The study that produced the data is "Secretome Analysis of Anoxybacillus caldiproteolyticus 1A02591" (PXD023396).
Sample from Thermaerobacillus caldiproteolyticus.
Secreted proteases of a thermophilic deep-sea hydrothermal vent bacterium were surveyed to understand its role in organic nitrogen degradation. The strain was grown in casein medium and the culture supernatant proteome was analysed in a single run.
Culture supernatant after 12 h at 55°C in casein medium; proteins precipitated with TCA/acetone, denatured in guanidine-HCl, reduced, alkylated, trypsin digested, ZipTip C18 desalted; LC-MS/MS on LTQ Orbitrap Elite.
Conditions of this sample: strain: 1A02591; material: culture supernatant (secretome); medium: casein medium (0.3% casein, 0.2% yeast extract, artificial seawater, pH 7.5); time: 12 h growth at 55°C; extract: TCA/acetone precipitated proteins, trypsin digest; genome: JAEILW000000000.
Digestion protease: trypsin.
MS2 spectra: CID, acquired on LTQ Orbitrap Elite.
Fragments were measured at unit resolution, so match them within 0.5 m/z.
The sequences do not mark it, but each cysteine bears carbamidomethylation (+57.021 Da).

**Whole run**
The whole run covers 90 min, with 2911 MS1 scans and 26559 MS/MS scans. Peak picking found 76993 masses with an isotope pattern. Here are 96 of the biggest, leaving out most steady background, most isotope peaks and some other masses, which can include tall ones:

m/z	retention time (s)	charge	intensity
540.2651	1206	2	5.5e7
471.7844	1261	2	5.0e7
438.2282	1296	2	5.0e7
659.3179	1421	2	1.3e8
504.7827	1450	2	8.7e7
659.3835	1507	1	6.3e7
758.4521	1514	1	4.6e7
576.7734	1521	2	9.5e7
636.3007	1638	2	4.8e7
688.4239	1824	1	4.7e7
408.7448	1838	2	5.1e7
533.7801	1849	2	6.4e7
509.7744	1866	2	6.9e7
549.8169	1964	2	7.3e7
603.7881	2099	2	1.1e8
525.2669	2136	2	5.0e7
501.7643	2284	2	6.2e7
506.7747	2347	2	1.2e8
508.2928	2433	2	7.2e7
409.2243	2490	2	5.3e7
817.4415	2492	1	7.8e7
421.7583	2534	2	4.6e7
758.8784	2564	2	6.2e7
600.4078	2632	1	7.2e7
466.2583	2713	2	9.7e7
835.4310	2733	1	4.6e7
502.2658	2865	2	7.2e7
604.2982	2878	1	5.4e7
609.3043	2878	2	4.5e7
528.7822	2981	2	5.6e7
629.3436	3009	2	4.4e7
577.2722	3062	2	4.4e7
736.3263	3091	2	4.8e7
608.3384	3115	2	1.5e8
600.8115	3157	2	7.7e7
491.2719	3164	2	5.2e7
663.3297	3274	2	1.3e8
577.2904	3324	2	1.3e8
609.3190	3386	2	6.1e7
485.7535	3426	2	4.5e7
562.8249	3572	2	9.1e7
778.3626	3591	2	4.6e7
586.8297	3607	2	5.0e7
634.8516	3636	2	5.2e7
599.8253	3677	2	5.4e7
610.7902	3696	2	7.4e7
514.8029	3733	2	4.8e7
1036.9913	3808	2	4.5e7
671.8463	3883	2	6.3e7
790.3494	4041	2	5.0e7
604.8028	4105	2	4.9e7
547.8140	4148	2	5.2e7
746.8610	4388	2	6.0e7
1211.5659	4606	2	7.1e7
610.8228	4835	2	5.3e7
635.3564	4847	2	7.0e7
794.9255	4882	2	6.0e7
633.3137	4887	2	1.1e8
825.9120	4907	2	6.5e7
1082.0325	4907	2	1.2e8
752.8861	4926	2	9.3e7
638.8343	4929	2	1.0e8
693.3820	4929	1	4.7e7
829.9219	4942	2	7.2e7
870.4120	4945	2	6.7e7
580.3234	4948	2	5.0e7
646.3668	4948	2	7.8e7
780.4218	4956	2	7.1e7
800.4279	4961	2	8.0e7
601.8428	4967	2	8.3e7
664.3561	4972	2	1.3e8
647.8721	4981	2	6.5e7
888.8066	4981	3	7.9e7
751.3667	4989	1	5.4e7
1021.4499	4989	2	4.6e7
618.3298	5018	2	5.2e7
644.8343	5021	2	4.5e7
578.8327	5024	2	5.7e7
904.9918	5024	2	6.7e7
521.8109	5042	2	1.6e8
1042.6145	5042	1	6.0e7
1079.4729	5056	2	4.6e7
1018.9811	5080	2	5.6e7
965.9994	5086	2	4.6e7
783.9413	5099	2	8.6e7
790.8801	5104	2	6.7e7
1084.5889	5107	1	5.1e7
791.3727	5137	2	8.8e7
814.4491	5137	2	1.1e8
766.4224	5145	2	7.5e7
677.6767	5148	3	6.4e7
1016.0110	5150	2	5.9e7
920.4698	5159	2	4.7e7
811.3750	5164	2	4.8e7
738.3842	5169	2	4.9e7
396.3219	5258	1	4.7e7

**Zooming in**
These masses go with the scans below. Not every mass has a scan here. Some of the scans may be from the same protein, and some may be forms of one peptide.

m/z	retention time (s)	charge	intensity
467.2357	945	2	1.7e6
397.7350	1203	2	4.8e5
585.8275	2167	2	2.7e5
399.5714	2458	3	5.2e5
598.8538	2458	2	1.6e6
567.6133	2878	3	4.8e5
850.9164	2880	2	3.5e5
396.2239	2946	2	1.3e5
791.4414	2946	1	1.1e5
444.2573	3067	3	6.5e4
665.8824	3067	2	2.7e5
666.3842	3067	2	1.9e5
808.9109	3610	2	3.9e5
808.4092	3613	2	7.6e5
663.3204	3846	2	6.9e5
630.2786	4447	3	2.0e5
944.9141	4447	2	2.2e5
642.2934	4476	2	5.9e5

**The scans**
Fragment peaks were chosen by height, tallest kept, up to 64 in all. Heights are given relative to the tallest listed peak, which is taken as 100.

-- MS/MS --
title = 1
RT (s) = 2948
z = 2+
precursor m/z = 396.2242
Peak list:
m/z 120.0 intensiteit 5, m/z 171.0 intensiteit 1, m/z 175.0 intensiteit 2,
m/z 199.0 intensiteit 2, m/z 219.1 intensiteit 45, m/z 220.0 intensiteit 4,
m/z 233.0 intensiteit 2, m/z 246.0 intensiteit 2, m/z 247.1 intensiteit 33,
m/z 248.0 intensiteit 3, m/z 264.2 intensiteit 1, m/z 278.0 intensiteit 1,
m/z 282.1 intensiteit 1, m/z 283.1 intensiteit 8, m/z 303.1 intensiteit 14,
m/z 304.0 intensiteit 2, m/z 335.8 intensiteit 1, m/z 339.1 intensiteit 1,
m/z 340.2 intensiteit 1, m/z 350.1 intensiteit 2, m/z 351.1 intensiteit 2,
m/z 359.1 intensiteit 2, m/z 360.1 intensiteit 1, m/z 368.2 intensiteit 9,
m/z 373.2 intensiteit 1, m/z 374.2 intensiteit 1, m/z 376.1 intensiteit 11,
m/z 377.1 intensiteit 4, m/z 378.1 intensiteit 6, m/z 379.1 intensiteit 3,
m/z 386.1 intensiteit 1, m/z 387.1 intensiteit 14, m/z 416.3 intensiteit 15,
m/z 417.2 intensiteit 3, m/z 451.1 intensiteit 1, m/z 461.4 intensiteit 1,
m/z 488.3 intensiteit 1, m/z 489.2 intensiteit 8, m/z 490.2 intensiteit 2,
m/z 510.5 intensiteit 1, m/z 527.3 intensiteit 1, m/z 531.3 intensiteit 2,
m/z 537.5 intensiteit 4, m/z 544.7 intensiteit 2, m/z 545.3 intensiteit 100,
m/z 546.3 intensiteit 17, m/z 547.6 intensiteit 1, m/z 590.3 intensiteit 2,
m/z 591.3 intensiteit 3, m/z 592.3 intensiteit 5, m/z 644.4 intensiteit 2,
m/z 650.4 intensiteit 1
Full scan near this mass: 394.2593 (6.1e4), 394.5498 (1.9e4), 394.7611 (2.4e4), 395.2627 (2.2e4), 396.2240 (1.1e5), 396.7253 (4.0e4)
Shortlist:
1) FVELGAR | 99%
What each peak is: 545.3 y5, 219.1 a2, 247.1 b2, 546.3 b5, 416.3 y4, 303.1 y3, 387.1 p-18^2, 376.1 b3, 489.2 b4, 417.2 y4 13C, 644.4 y6, 246.0 y2, 490.2 b4 13C

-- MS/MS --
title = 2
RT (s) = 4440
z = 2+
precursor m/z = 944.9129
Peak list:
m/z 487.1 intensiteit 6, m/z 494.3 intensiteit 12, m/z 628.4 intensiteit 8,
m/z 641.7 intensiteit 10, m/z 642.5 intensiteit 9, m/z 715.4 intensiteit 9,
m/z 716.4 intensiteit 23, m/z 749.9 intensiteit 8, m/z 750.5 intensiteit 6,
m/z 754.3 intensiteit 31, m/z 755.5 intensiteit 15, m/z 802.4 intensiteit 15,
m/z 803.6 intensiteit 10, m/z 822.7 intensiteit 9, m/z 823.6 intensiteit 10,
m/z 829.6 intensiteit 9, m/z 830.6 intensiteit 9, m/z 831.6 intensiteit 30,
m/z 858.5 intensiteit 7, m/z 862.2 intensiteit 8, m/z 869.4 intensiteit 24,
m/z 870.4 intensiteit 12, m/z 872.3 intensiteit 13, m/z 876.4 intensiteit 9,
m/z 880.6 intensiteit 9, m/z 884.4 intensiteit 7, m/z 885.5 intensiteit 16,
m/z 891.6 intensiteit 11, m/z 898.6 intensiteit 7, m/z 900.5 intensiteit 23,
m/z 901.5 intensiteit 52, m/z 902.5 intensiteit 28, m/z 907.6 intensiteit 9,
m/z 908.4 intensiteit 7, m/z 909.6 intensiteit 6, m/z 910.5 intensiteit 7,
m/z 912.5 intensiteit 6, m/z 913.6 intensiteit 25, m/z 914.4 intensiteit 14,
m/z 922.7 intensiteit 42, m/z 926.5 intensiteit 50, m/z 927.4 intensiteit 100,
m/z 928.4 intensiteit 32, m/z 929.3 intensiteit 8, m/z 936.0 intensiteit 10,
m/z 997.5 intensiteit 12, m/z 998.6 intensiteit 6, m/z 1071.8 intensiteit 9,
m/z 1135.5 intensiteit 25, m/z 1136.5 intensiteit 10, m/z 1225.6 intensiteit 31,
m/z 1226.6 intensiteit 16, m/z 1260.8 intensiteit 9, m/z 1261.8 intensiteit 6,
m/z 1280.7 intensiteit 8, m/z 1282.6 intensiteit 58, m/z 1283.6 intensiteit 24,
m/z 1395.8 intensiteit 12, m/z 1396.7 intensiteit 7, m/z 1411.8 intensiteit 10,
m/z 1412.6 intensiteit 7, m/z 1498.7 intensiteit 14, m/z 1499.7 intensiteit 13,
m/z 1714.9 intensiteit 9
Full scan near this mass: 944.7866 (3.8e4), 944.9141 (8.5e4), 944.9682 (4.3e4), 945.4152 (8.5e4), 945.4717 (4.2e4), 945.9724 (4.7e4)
Shortlist:
1) GGIYSEGPMKDMEFGDR | 99%
What each peak is: 1282.6 y11, 1225.6 y10, 754.3 y6, 831.6 y14^2, 1135.5 b11, 1283.6 y11 13C, 869.4 y7, 1226.6 y10 13C, 755.5 y6 13C, 1498.7 y13, 1499.7 y13 13C, 494.3 y4, 870.4 y7 13C, 997.5 y8, 1136.5 b11 13C, 936.0 p-18^2, 1411.8 y12, 1714.9 b16, 907.6 y16-18^2, 749.9 y13^2, 998.6 y8 13C

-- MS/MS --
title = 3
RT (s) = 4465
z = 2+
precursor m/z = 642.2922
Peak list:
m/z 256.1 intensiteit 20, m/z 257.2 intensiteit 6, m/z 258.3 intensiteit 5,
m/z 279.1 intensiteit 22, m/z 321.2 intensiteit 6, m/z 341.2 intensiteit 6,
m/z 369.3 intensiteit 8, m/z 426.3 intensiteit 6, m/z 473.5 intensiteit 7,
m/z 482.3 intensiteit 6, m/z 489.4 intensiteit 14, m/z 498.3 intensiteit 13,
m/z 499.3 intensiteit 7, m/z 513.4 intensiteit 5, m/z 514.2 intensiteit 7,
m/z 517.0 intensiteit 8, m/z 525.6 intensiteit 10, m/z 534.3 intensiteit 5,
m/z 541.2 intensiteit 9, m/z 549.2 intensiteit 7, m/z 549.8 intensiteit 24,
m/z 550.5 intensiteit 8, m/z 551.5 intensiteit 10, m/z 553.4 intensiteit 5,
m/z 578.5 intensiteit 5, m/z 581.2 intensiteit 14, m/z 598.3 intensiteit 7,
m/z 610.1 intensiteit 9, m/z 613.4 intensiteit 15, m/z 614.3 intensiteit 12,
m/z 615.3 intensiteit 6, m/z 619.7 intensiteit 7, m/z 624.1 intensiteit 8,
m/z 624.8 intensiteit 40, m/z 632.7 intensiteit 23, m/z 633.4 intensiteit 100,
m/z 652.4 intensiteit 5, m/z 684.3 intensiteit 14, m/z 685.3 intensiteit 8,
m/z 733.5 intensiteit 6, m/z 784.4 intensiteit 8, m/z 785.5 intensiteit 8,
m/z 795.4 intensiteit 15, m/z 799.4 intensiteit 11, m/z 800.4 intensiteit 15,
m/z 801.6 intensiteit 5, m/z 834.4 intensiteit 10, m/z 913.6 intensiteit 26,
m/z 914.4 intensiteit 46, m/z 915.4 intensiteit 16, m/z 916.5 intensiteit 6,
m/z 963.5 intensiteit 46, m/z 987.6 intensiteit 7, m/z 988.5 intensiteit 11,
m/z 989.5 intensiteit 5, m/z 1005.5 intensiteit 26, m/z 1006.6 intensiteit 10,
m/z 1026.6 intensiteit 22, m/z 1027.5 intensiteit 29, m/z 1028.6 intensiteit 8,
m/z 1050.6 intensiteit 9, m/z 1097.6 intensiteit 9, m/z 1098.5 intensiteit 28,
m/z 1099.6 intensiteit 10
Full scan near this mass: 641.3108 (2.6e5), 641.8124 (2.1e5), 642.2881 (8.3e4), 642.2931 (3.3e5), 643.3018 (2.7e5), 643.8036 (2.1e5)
Shortlist: unassigned

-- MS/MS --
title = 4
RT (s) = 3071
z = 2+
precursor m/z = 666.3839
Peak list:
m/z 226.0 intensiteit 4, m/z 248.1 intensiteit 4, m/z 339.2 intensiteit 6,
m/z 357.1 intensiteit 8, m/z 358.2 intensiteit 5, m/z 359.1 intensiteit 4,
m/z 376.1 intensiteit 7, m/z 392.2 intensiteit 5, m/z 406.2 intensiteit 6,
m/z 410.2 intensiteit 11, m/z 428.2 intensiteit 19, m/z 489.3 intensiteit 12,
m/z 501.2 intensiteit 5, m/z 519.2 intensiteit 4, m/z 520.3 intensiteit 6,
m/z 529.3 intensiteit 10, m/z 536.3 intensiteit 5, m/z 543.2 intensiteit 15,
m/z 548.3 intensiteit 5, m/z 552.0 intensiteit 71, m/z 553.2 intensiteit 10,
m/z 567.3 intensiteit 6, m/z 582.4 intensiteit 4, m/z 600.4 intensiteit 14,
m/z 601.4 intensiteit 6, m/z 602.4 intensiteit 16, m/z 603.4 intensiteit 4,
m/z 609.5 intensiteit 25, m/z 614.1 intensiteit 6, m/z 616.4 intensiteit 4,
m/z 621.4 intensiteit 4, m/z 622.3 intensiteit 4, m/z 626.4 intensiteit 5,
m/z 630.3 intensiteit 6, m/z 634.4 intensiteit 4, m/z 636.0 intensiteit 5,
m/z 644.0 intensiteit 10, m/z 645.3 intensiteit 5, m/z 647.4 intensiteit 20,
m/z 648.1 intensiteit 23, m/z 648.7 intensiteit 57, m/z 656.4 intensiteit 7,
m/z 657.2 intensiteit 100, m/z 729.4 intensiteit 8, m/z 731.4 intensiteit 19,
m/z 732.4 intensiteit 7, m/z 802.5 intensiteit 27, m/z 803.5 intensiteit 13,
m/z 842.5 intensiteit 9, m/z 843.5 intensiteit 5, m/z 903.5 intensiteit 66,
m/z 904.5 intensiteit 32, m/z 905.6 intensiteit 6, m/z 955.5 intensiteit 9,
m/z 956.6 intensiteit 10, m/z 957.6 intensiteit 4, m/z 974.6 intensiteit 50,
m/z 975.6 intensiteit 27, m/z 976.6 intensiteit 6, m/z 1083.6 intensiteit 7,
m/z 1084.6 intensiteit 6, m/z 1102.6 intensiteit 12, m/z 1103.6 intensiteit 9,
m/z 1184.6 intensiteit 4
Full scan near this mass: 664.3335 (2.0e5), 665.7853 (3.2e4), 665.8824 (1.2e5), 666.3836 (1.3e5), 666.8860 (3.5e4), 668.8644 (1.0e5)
Shortlist:
1) IDKATAELLQTK via the M+1 peak | 99%
What each peak is: 657.2 p-18^2, 552.0 y10^2, 903.5 y8, 974.6 y9, 904.5 y8 13C, 975.6 y9 13C, 802.5 y7, 609.5 y11^2, 428.2 b4, 731.4 y6, 602.4 y5, 600.4 b6, 803.5 y7 13C, 489.3 y4, 1102.6 y10, 410.2 b4-18, 956.6 y9-18, 529.3 b5, 955.5 b9, 1103.6 y10 13C, 842.5 b8, 729.4 b7, 1083.6 b10, 376.1 y3, 732.4 y6 13C, 601.4 b6 13C, 339.2 b3-18, 501.2 a5, 843.5 b8 13C, 603.4 y5 13C, 248.1 y2, 1184.6 b11, 582.4 b6-18

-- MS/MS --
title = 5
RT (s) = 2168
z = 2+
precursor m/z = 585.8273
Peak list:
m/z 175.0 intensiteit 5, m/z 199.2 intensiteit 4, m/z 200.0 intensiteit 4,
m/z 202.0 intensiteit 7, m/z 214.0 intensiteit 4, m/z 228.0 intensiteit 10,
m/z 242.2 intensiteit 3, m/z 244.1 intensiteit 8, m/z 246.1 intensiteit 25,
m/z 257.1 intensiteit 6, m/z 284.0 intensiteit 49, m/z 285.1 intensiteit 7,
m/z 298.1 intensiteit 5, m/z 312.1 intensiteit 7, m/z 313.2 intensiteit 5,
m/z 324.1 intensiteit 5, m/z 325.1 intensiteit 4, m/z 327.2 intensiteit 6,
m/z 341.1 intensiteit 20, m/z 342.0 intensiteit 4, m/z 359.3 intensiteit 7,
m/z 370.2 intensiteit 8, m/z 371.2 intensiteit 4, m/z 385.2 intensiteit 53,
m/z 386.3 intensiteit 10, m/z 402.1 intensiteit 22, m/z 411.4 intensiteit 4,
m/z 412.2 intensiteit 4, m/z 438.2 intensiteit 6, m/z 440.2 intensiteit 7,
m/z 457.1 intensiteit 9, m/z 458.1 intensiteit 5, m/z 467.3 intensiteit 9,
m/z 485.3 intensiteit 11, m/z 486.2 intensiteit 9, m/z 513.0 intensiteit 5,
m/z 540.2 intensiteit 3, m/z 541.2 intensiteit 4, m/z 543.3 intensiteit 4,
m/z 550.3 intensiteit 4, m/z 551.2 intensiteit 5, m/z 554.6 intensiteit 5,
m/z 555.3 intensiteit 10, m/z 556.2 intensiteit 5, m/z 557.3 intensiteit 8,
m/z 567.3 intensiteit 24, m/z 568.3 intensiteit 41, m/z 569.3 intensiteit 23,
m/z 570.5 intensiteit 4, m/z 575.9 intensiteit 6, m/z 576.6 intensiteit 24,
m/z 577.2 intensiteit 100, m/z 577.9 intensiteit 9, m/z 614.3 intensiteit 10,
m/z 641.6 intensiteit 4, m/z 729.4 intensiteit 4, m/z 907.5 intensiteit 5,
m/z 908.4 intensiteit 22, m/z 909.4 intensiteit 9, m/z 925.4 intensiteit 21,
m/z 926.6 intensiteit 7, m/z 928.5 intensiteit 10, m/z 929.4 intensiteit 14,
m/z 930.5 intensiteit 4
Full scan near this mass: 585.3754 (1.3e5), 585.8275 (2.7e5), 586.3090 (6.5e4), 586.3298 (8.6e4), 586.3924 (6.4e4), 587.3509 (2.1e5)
Shortlist:
1) QITVDRPDVK | 99%
What each peak is: 577.2 p-18^2, 246.1 y2, 908.4 b8-17, 925.4 b8, 929.4 y8, 228.0 y2-18, 614.3 y5, 909.4 b8-17 13C, 557.3 b5, 926.6 b8 13C, 440.2 y4-18, 907.5 b8-18, 729.4 y6, 930.5 y8 13C, 242.2 b2, 540.2 b5-17

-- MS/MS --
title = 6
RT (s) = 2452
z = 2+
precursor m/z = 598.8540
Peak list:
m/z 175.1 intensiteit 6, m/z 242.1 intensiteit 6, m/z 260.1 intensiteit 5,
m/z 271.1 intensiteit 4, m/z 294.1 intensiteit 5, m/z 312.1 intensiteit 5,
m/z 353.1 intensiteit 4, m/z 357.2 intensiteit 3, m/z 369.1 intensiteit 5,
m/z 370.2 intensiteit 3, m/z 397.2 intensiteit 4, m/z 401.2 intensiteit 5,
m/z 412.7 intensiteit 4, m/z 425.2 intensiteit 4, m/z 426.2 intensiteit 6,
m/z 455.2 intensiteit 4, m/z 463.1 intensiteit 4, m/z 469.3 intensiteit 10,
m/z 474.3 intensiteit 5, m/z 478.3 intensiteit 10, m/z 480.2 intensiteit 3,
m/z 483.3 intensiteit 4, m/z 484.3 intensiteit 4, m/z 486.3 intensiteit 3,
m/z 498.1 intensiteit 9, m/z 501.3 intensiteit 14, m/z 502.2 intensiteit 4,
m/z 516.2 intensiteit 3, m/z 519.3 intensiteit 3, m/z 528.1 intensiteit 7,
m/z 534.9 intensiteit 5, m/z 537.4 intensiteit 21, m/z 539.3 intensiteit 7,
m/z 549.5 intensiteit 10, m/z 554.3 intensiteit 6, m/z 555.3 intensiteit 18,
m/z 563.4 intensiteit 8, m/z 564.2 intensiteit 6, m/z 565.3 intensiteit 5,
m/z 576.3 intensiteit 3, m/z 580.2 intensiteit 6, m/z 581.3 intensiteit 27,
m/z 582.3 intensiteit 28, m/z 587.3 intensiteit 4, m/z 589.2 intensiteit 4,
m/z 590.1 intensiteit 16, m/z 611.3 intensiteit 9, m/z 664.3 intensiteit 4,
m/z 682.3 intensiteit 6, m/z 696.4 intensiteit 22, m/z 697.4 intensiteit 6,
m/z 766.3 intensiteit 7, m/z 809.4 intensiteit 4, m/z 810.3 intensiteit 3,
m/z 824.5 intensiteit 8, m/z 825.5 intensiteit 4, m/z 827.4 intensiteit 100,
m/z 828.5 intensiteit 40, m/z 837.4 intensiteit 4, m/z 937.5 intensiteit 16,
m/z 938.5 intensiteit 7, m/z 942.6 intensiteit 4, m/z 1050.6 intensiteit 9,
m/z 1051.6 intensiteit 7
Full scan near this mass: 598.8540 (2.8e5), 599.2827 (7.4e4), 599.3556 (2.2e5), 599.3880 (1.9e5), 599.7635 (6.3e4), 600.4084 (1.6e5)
Shortlist:
1) AGLKPNDQIIK | 99%
What each peak is: 827.4 y7, 828.5 y7 13C, 581.3 b6, 696.4 b7, 937.5 b9, 590.1 p-18^2, 501.3 y4, 478.3 y8^2, 469.3 b9^2 or y8-18^2, 1050.6 b10, 563.4 y10^2 or b6-18, 824.5 b8, 697.4 b7 13C, 242.1 b3, 534.9 y9^2, 260.1 y2, 502.2 y4 13C, 809.4 y7-18, 483.3 y4-18, 825.5 b8 13C, 353.1 b4-17

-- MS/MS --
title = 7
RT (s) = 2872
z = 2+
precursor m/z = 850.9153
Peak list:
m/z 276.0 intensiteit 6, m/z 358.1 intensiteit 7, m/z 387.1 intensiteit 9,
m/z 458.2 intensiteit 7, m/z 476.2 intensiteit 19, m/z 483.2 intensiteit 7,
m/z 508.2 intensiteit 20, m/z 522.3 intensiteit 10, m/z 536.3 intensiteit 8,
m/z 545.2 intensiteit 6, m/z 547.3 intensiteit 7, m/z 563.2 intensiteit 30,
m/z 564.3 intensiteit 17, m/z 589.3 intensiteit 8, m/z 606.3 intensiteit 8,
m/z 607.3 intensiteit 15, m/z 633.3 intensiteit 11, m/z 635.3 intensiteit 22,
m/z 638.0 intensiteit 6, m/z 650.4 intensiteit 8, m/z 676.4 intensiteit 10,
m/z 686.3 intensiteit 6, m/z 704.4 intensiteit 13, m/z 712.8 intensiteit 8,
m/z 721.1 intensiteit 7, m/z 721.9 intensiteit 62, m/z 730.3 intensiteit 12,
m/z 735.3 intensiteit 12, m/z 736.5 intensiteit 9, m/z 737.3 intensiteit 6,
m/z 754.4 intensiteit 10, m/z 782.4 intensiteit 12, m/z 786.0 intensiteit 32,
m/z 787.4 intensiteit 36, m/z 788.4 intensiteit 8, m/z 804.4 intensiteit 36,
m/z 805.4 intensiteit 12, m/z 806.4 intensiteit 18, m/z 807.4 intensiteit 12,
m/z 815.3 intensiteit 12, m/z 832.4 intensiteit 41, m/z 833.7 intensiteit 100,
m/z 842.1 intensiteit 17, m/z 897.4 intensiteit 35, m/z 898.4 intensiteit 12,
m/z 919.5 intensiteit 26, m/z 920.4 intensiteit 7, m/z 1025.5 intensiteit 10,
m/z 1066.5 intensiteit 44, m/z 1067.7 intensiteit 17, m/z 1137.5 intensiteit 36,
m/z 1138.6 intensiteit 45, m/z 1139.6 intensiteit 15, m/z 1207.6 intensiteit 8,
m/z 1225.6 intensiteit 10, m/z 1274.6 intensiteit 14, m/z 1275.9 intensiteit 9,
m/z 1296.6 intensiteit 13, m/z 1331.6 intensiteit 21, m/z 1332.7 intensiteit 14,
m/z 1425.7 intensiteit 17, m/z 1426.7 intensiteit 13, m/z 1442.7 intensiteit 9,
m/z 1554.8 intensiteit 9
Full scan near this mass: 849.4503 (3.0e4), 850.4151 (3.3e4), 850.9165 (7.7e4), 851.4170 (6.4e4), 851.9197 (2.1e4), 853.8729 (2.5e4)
Shortlist:
1) LQQGHAFDQLSAEEK | 99%
What each peak is: 1138.6 b10, 1066.5 y9, 804.4 y7, 1137.5 y10, 897.4 b8, 563.2 y5, 919.5 y8, 635.3 b6, 1331.6 y12, 476.2 y4, 564.3 b5, 1425.7 b13, 842.1 p-18^2, 1067.7 y9 13C, 607.3 a6, 1139.6 b10 13C, 1274.6 y11, 1332.7 y12 13C, 1296.6 b12, 1426.7 b13 13C, 898.4 b8 13C, 730.3 y13^2, 805.4 y7 13C, 782.4 b7, 754.4 a7, 676.4 y6, 1225.6 b11, 1025.5 b9, 1554.8 b14, 1442.7 y13-17, 387.1 y3-18, 536.3 a5, 1207.6 b11-18, 458.2 y4-18, 547.3 b5-17, 920.4 y8 13C, 545.2 y5-18, 638.0 y11^2

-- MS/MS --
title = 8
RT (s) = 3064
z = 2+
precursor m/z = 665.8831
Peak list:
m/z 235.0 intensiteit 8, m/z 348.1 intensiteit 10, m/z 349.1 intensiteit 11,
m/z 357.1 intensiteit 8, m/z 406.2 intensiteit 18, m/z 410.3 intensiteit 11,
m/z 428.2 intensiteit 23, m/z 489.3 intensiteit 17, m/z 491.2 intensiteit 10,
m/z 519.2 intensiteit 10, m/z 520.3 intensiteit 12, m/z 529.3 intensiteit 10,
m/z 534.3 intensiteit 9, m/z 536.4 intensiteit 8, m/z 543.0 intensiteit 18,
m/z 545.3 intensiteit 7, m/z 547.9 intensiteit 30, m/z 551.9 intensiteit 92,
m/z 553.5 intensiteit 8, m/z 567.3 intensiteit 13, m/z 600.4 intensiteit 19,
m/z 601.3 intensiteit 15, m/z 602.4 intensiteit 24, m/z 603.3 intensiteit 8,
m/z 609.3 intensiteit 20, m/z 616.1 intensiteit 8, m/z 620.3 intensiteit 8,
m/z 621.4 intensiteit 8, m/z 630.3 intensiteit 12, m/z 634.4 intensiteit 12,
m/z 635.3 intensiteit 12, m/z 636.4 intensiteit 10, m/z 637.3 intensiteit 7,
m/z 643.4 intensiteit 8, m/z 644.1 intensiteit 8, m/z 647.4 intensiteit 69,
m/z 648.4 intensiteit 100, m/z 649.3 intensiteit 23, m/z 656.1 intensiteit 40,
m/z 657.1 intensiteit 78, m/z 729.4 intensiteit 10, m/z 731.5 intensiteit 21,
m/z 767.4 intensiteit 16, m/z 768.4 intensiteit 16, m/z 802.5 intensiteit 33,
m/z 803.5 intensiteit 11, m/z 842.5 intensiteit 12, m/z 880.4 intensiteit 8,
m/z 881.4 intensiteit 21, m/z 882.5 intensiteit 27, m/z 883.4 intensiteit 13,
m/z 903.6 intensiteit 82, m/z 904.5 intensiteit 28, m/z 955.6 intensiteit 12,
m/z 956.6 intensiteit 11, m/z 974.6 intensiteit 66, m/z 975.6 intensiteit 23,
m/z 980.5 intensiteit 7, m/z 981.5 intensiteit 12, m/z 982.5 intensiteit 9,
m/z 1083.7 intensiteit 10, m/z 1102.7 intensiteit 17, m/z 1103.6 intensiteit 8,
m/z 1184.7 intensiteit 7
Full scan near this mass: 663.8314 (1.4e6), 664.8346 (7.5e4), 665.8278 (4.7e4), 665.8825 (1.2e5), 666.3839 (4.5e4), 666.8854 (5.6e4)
Shortlist:
1) IDKATAELLQTK | 99%
What each peak is: 551.9 y10^2, 903.6 y8, 657.1 p-18^2, 974.6 y9, 802.5 y7, 904.5 y8 13C, 602.4 y5, 428.2 b4, 975.6 y9 13C, 731.5 y6, 609.3 y11^2, 600.4 b6, 489.3 y4, 1102.7 y10, 955.6 b9, 842.5 b8, 410.3 b4-18, 803.5 y7 13C, 1083.7 b10, 729.4 b7, 529.3 b5, 1103.6 y10 13C, 603.3 y5 13C, 1184.7 b11

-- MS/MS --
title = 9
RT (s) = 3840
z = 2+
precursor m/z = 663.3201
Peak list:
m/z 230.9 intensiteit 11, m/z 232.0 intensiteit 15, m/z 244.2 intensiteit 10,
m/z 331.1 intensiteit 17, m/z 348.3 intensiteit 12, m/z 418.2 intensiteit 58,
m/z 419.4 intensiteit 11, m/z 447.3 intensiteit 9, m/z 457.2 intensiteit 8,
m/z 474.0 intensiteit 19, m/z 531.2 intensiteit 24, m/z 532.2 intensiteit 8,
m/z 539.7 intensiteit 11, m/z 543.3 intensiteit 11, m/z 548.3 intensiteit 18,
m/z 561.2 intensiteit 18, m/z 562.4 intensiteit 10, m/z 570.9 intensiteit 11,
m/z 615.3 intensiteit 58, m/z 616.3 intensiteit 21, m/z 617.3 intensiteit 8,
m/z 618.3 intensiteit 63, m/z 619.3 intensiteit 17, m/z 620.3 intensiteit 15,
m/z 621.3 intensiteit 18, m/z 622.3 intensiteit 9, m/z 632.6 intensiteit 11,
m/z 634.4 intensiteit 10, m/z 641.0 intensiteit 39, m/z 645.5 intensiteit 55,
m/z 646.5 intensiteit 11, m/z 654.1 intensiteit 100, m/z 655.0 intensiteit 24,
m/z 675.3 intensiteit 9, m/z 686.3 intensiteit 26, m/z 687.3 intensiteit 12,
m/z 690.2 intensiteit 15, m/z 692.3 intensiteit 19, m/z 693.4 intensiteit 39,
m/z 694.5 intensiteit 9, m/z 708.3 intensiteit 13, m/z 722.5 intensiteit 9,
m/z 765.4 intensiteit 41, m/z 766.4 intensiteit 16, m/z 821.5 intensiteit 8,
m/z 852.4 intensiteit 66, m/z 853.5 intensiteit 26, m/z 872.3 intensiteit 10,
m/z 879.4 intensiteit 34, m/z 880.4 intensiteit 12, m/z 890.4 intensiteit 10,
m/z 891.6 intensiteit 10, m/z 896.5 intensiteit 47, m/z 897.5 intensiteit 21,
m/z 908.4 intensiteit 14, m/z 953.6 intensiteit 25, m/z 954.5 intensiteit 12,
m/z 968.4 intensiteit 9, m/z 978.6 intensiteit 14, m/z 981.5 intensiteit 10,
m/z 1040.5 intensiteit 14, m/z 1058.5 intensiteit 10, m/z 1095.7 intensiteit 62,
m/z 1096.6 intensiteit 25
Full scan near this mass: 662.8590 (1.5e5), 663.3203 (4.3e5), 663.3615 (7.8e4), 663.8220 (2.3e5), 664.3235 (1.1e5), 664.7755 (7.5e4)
Shortlist:
1) TENESFSLSVGR | 99%
What each peak is: 654.1 p-18^2, 852.4 y8, 618.3 y6, 1095.7 y10, 418.2 y4, 765.4 y7, 853.5 y8 13C, 1096.6 y10 13C, 531.2 y5, 474.0 b4, 548.3 y10^2, 561.2 b5, 619.3 y6 13C, 331.1 y3, 766.4 y7 13C, 232.0 y2, 690.2 b6-18, 908.4 b8, 708.3 b6, 419.4 y4 13C, 543.3 b5-18, 230.9 b2, 890.4 b8-18, 981.5 y9, 457.2 b4-17, 532.2 y5 13C

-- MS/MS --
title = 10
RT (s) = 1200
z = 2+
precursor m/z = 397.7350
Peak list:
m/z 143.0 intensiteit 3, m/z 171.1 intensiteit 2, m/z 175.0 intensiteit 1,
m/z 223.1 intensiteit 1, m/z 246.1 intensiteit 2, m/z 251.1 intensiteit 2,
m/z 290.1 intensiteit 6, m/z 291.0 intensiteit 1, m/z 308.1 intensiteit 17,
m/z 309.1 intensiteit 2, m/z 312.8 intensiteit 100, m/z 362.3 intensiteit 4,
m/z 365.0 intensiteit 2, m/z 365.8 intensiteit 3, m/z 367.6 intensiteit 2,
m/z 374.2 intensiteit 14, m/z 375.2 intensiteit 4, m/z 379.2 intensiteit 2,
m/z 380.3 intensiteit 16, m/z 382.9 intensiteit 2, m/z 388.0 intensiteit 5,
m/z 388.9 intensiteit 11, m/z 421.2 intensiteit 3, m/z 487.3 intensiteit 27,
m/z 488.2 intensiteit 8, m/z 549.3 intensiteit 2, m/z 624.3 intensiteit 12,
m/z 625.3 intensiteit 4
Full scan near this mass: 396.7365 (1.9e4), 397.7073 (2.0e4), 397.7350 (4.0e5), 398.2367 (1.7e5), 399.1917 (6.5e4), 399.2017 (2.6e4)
Shortlist:
1) AVHIQAR | 99%
What each peak is: 312.8 y5^2, 487.3 y4, 308.1 b3, 374.2 y3, 624.3 y5, 388.9 p-18^2, 488.2 y4 13C, 290.1 b3-18, 375.2 y3 13C, 362.3 y6^2, 625.3 y5 13C, 421.2 b4, 143.0 a2, 549.3 b5, 246.1 y2

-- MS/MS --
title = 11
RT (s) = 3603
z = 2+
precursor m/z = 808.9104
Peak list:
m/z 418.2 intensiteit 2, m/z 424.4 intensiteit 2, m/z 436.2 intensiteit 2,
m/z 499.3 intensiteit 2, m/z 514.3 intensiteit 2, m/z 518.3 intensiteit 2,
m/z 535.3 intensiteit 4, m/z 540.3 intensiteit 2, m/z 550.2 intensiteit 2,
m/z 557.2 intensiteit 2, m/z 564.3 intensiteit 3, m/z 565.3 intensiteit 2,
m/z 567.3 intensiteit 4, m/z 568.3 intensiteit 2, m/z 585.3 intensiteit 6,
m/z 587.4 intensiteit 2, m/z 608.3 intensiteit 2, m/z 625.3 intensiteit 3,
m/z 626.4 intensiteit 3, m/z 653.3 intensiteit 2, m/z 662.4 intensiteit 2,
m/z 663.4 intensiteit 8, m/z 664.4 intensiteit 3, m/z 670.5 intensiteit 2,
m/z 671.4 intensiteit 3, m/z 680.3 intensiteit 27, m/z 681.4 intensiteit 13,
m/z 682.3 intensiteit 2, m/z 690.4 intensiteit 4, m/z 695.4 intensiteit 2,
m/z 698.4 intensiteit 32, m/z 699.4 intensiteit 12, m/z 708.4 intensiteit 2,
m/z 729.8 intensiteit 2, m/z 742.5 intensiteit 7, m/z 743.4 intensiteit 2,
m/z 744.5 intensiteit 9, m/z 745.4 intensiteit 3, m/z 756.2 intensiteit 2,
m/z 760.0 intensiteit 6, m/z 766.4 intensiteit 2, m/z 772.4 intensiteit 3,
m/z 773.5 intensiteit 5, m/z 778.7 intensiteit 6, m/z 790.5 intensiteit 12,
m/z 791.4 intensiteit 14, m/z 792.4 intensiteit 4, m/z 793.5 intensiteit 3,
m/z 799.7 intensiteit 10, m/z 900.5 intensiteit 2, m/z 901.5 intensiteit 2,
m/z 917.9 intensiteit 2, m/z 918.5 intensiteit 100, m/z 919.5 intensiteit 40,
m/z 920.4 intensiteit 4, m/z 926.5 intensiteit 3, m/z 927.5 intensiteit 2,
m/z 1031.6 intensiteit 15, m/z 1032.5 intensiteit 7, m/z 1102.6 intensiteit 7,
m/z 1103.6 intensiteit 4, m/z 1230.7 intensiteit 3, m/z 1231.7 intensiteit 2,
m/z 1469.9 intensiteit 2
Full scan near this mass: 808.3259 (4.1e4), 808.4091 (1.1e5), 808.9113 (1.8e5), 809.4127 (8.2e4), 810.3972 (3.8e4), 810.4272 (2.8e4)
Shortlist:
1) GTVQQAIPMGDGSNIK via the M+1 peak | 99%
What each peak is: 918.5 y9, 919.5 y9 13C, 698.4 b7, 1031.6 y10, 699.4 b7 13C, 799.7 p-18^2, 1102.6 y11, 1032.5 y10 13C, 585.3 b6, 690.4 y7, 567.3 b6-18, 1103.6 y11 13C, 1230.7 y12, 926.5 b9, 670.5 a7, 900.5 y9-18, 1469.9 b15, 1231.7 y12 13C, 514.3 b5, 927.5 b9 13C

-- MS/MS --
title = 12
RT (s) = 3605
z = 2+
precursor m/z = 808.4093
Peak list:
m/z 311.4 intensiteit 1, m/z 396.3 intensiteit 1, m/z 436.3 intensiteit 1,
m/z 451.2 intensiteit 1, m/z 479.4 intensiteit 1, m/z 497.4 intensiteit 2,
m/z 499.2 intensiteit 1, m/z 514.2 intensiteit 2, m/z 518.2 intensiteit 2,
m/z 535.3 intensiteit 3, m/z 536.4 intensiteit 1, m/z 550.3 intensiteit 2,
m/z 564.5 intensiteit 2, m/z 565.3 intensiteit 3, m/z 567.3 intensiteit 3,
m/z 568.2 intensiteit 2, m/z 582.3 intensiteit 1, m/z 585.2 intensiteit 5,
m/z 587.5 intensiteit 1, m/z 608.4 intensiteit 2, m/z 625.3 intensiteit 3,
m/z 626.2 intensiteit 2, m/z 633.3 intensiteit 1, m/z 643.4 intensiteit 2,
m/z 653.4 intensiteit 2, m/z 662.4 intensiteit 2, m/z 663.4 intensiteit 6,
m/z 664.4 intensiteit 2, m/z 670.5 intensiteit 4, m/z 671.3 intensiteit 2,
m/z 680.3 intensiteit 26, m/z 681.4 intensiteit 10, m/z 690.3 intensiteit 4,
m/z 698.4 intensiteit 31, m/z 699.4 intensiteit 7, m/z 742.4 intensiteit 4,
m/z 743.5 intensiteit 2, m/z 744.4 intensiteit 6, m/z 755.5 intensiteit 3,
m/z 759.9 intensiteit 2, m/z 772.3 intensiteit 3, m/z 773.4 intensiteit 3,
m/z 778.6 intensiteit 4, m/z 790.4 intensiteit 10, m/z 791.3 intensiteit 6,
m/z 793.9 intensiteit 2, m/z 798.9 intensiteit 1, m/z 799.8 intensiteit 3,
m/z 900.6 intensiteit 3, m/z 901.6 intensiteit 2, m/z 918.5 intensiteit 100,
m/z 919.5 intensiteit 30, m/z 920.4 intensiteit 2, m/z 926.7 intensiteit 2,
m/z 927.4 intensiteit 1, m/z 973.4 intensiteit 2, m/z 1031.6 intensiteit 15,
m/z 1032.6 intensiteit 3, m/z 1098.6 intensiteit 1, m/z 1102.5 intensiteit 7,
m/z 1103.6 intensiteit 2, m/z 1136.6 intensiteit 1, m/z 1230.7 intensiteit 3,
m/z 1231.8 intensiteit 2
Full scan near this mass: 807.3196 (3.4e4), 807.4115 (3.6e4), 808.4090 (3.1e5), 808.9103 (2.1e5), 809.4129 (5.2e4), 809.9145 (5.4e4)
Shortlist:
1) GTVQQAIPMGDGSNIK | 99%
What each peak is: 918.5 y9, 698.4 b7, 919.5 y9 13C, 680.3 b7-18 or y13^2, 1031.6 y10, 1102.5 y11, 699.4 b7 13C, 585.2 b6, 690.3 y7, 670.5 a7, 567.3 b6-18, 1230.7 y12, 1032.6 y10 13C, 1103.6 y11 13C, 1231.8 y12 13C

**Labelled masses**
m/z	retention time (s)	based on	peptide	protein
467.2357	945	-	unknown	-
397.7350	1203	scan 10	AVHIQAR	azoR
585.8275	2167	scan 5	QITVDRPDVK	ftsH
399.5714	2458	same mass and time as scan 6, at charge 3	AGLKPNDQIIK	C-terminal processing peptidase (A0A7W0BYJ1)
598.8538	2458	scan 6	AGLKPNDQIIK	C-terminal processing peptidase (A0A7W0BYJ1)
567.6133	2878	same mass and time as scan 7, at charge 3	LQQGHAFDQLSAEEK	azoR
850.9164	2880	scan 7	LQQGHAFDQLSAEEK	azoR
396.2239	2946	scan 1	FVELGAR	ftsH
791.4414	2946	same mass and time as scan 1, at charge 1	FVELGAR	ftsH
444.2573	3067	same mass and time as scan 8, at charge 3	IDKATAELLQTK	C-terminal processing peptidase (A0A7W0BYJ1)
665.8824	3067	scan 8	IDKATAELLQTK	C-terminal processing peptidase (A0A7W0BYJ1)
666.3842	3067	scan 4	IDKATAELLQTK via the M+1 peak	C-terminal processing peptidase (A0A7W0BYJ1)
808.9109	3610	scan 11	GTVQQAIPMGDGSNIK via the M+1 peak	C-terminal processing peptidase (A0A7W0BYJ1)
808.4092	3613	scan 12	GTVQQAIPMGDGSNIK	C-terminal processing peptidase (A0A7W0BYJ1)
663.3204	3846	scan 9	TENESFSLSVGR	azoR
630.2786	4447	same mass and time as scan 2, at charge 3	GGIYSEGPMKDMEFGDR	azoR
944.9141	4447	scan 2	GGIYSEGPMKDMEFGDR	azoR
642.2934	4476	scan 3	unknown	-

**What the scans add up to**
- Scans 1 and 5: 2 peptides of ATP-dependent zinc metalloprotease FtsH (ftsH, A0A7V9Z9U4, Thermaerobacillus caldiproteolyticus). These scans cover residues 187-193 and 326-335 of its 630 residues.
- Scans 2, 7, 9 and 10: 4 peptides of FMN dependent NADH:quinone oxidoreductase (azoR, A0A7V9Z772, Thermaerobacillus caldiproteolyticus). These scans cover residues 13-24, 63-77 and 141-164 of its 211 residues.
- Scans 4, 6, 8, 11 and 12: 3 peptides of C-terminal processing peptidase (HNR31_002556, A0A7W0BYJ1, Thermaerobacillus caldiproteolyticus). These scans cover residues 143-153, 339-354 and 449-460 of its 483 residues.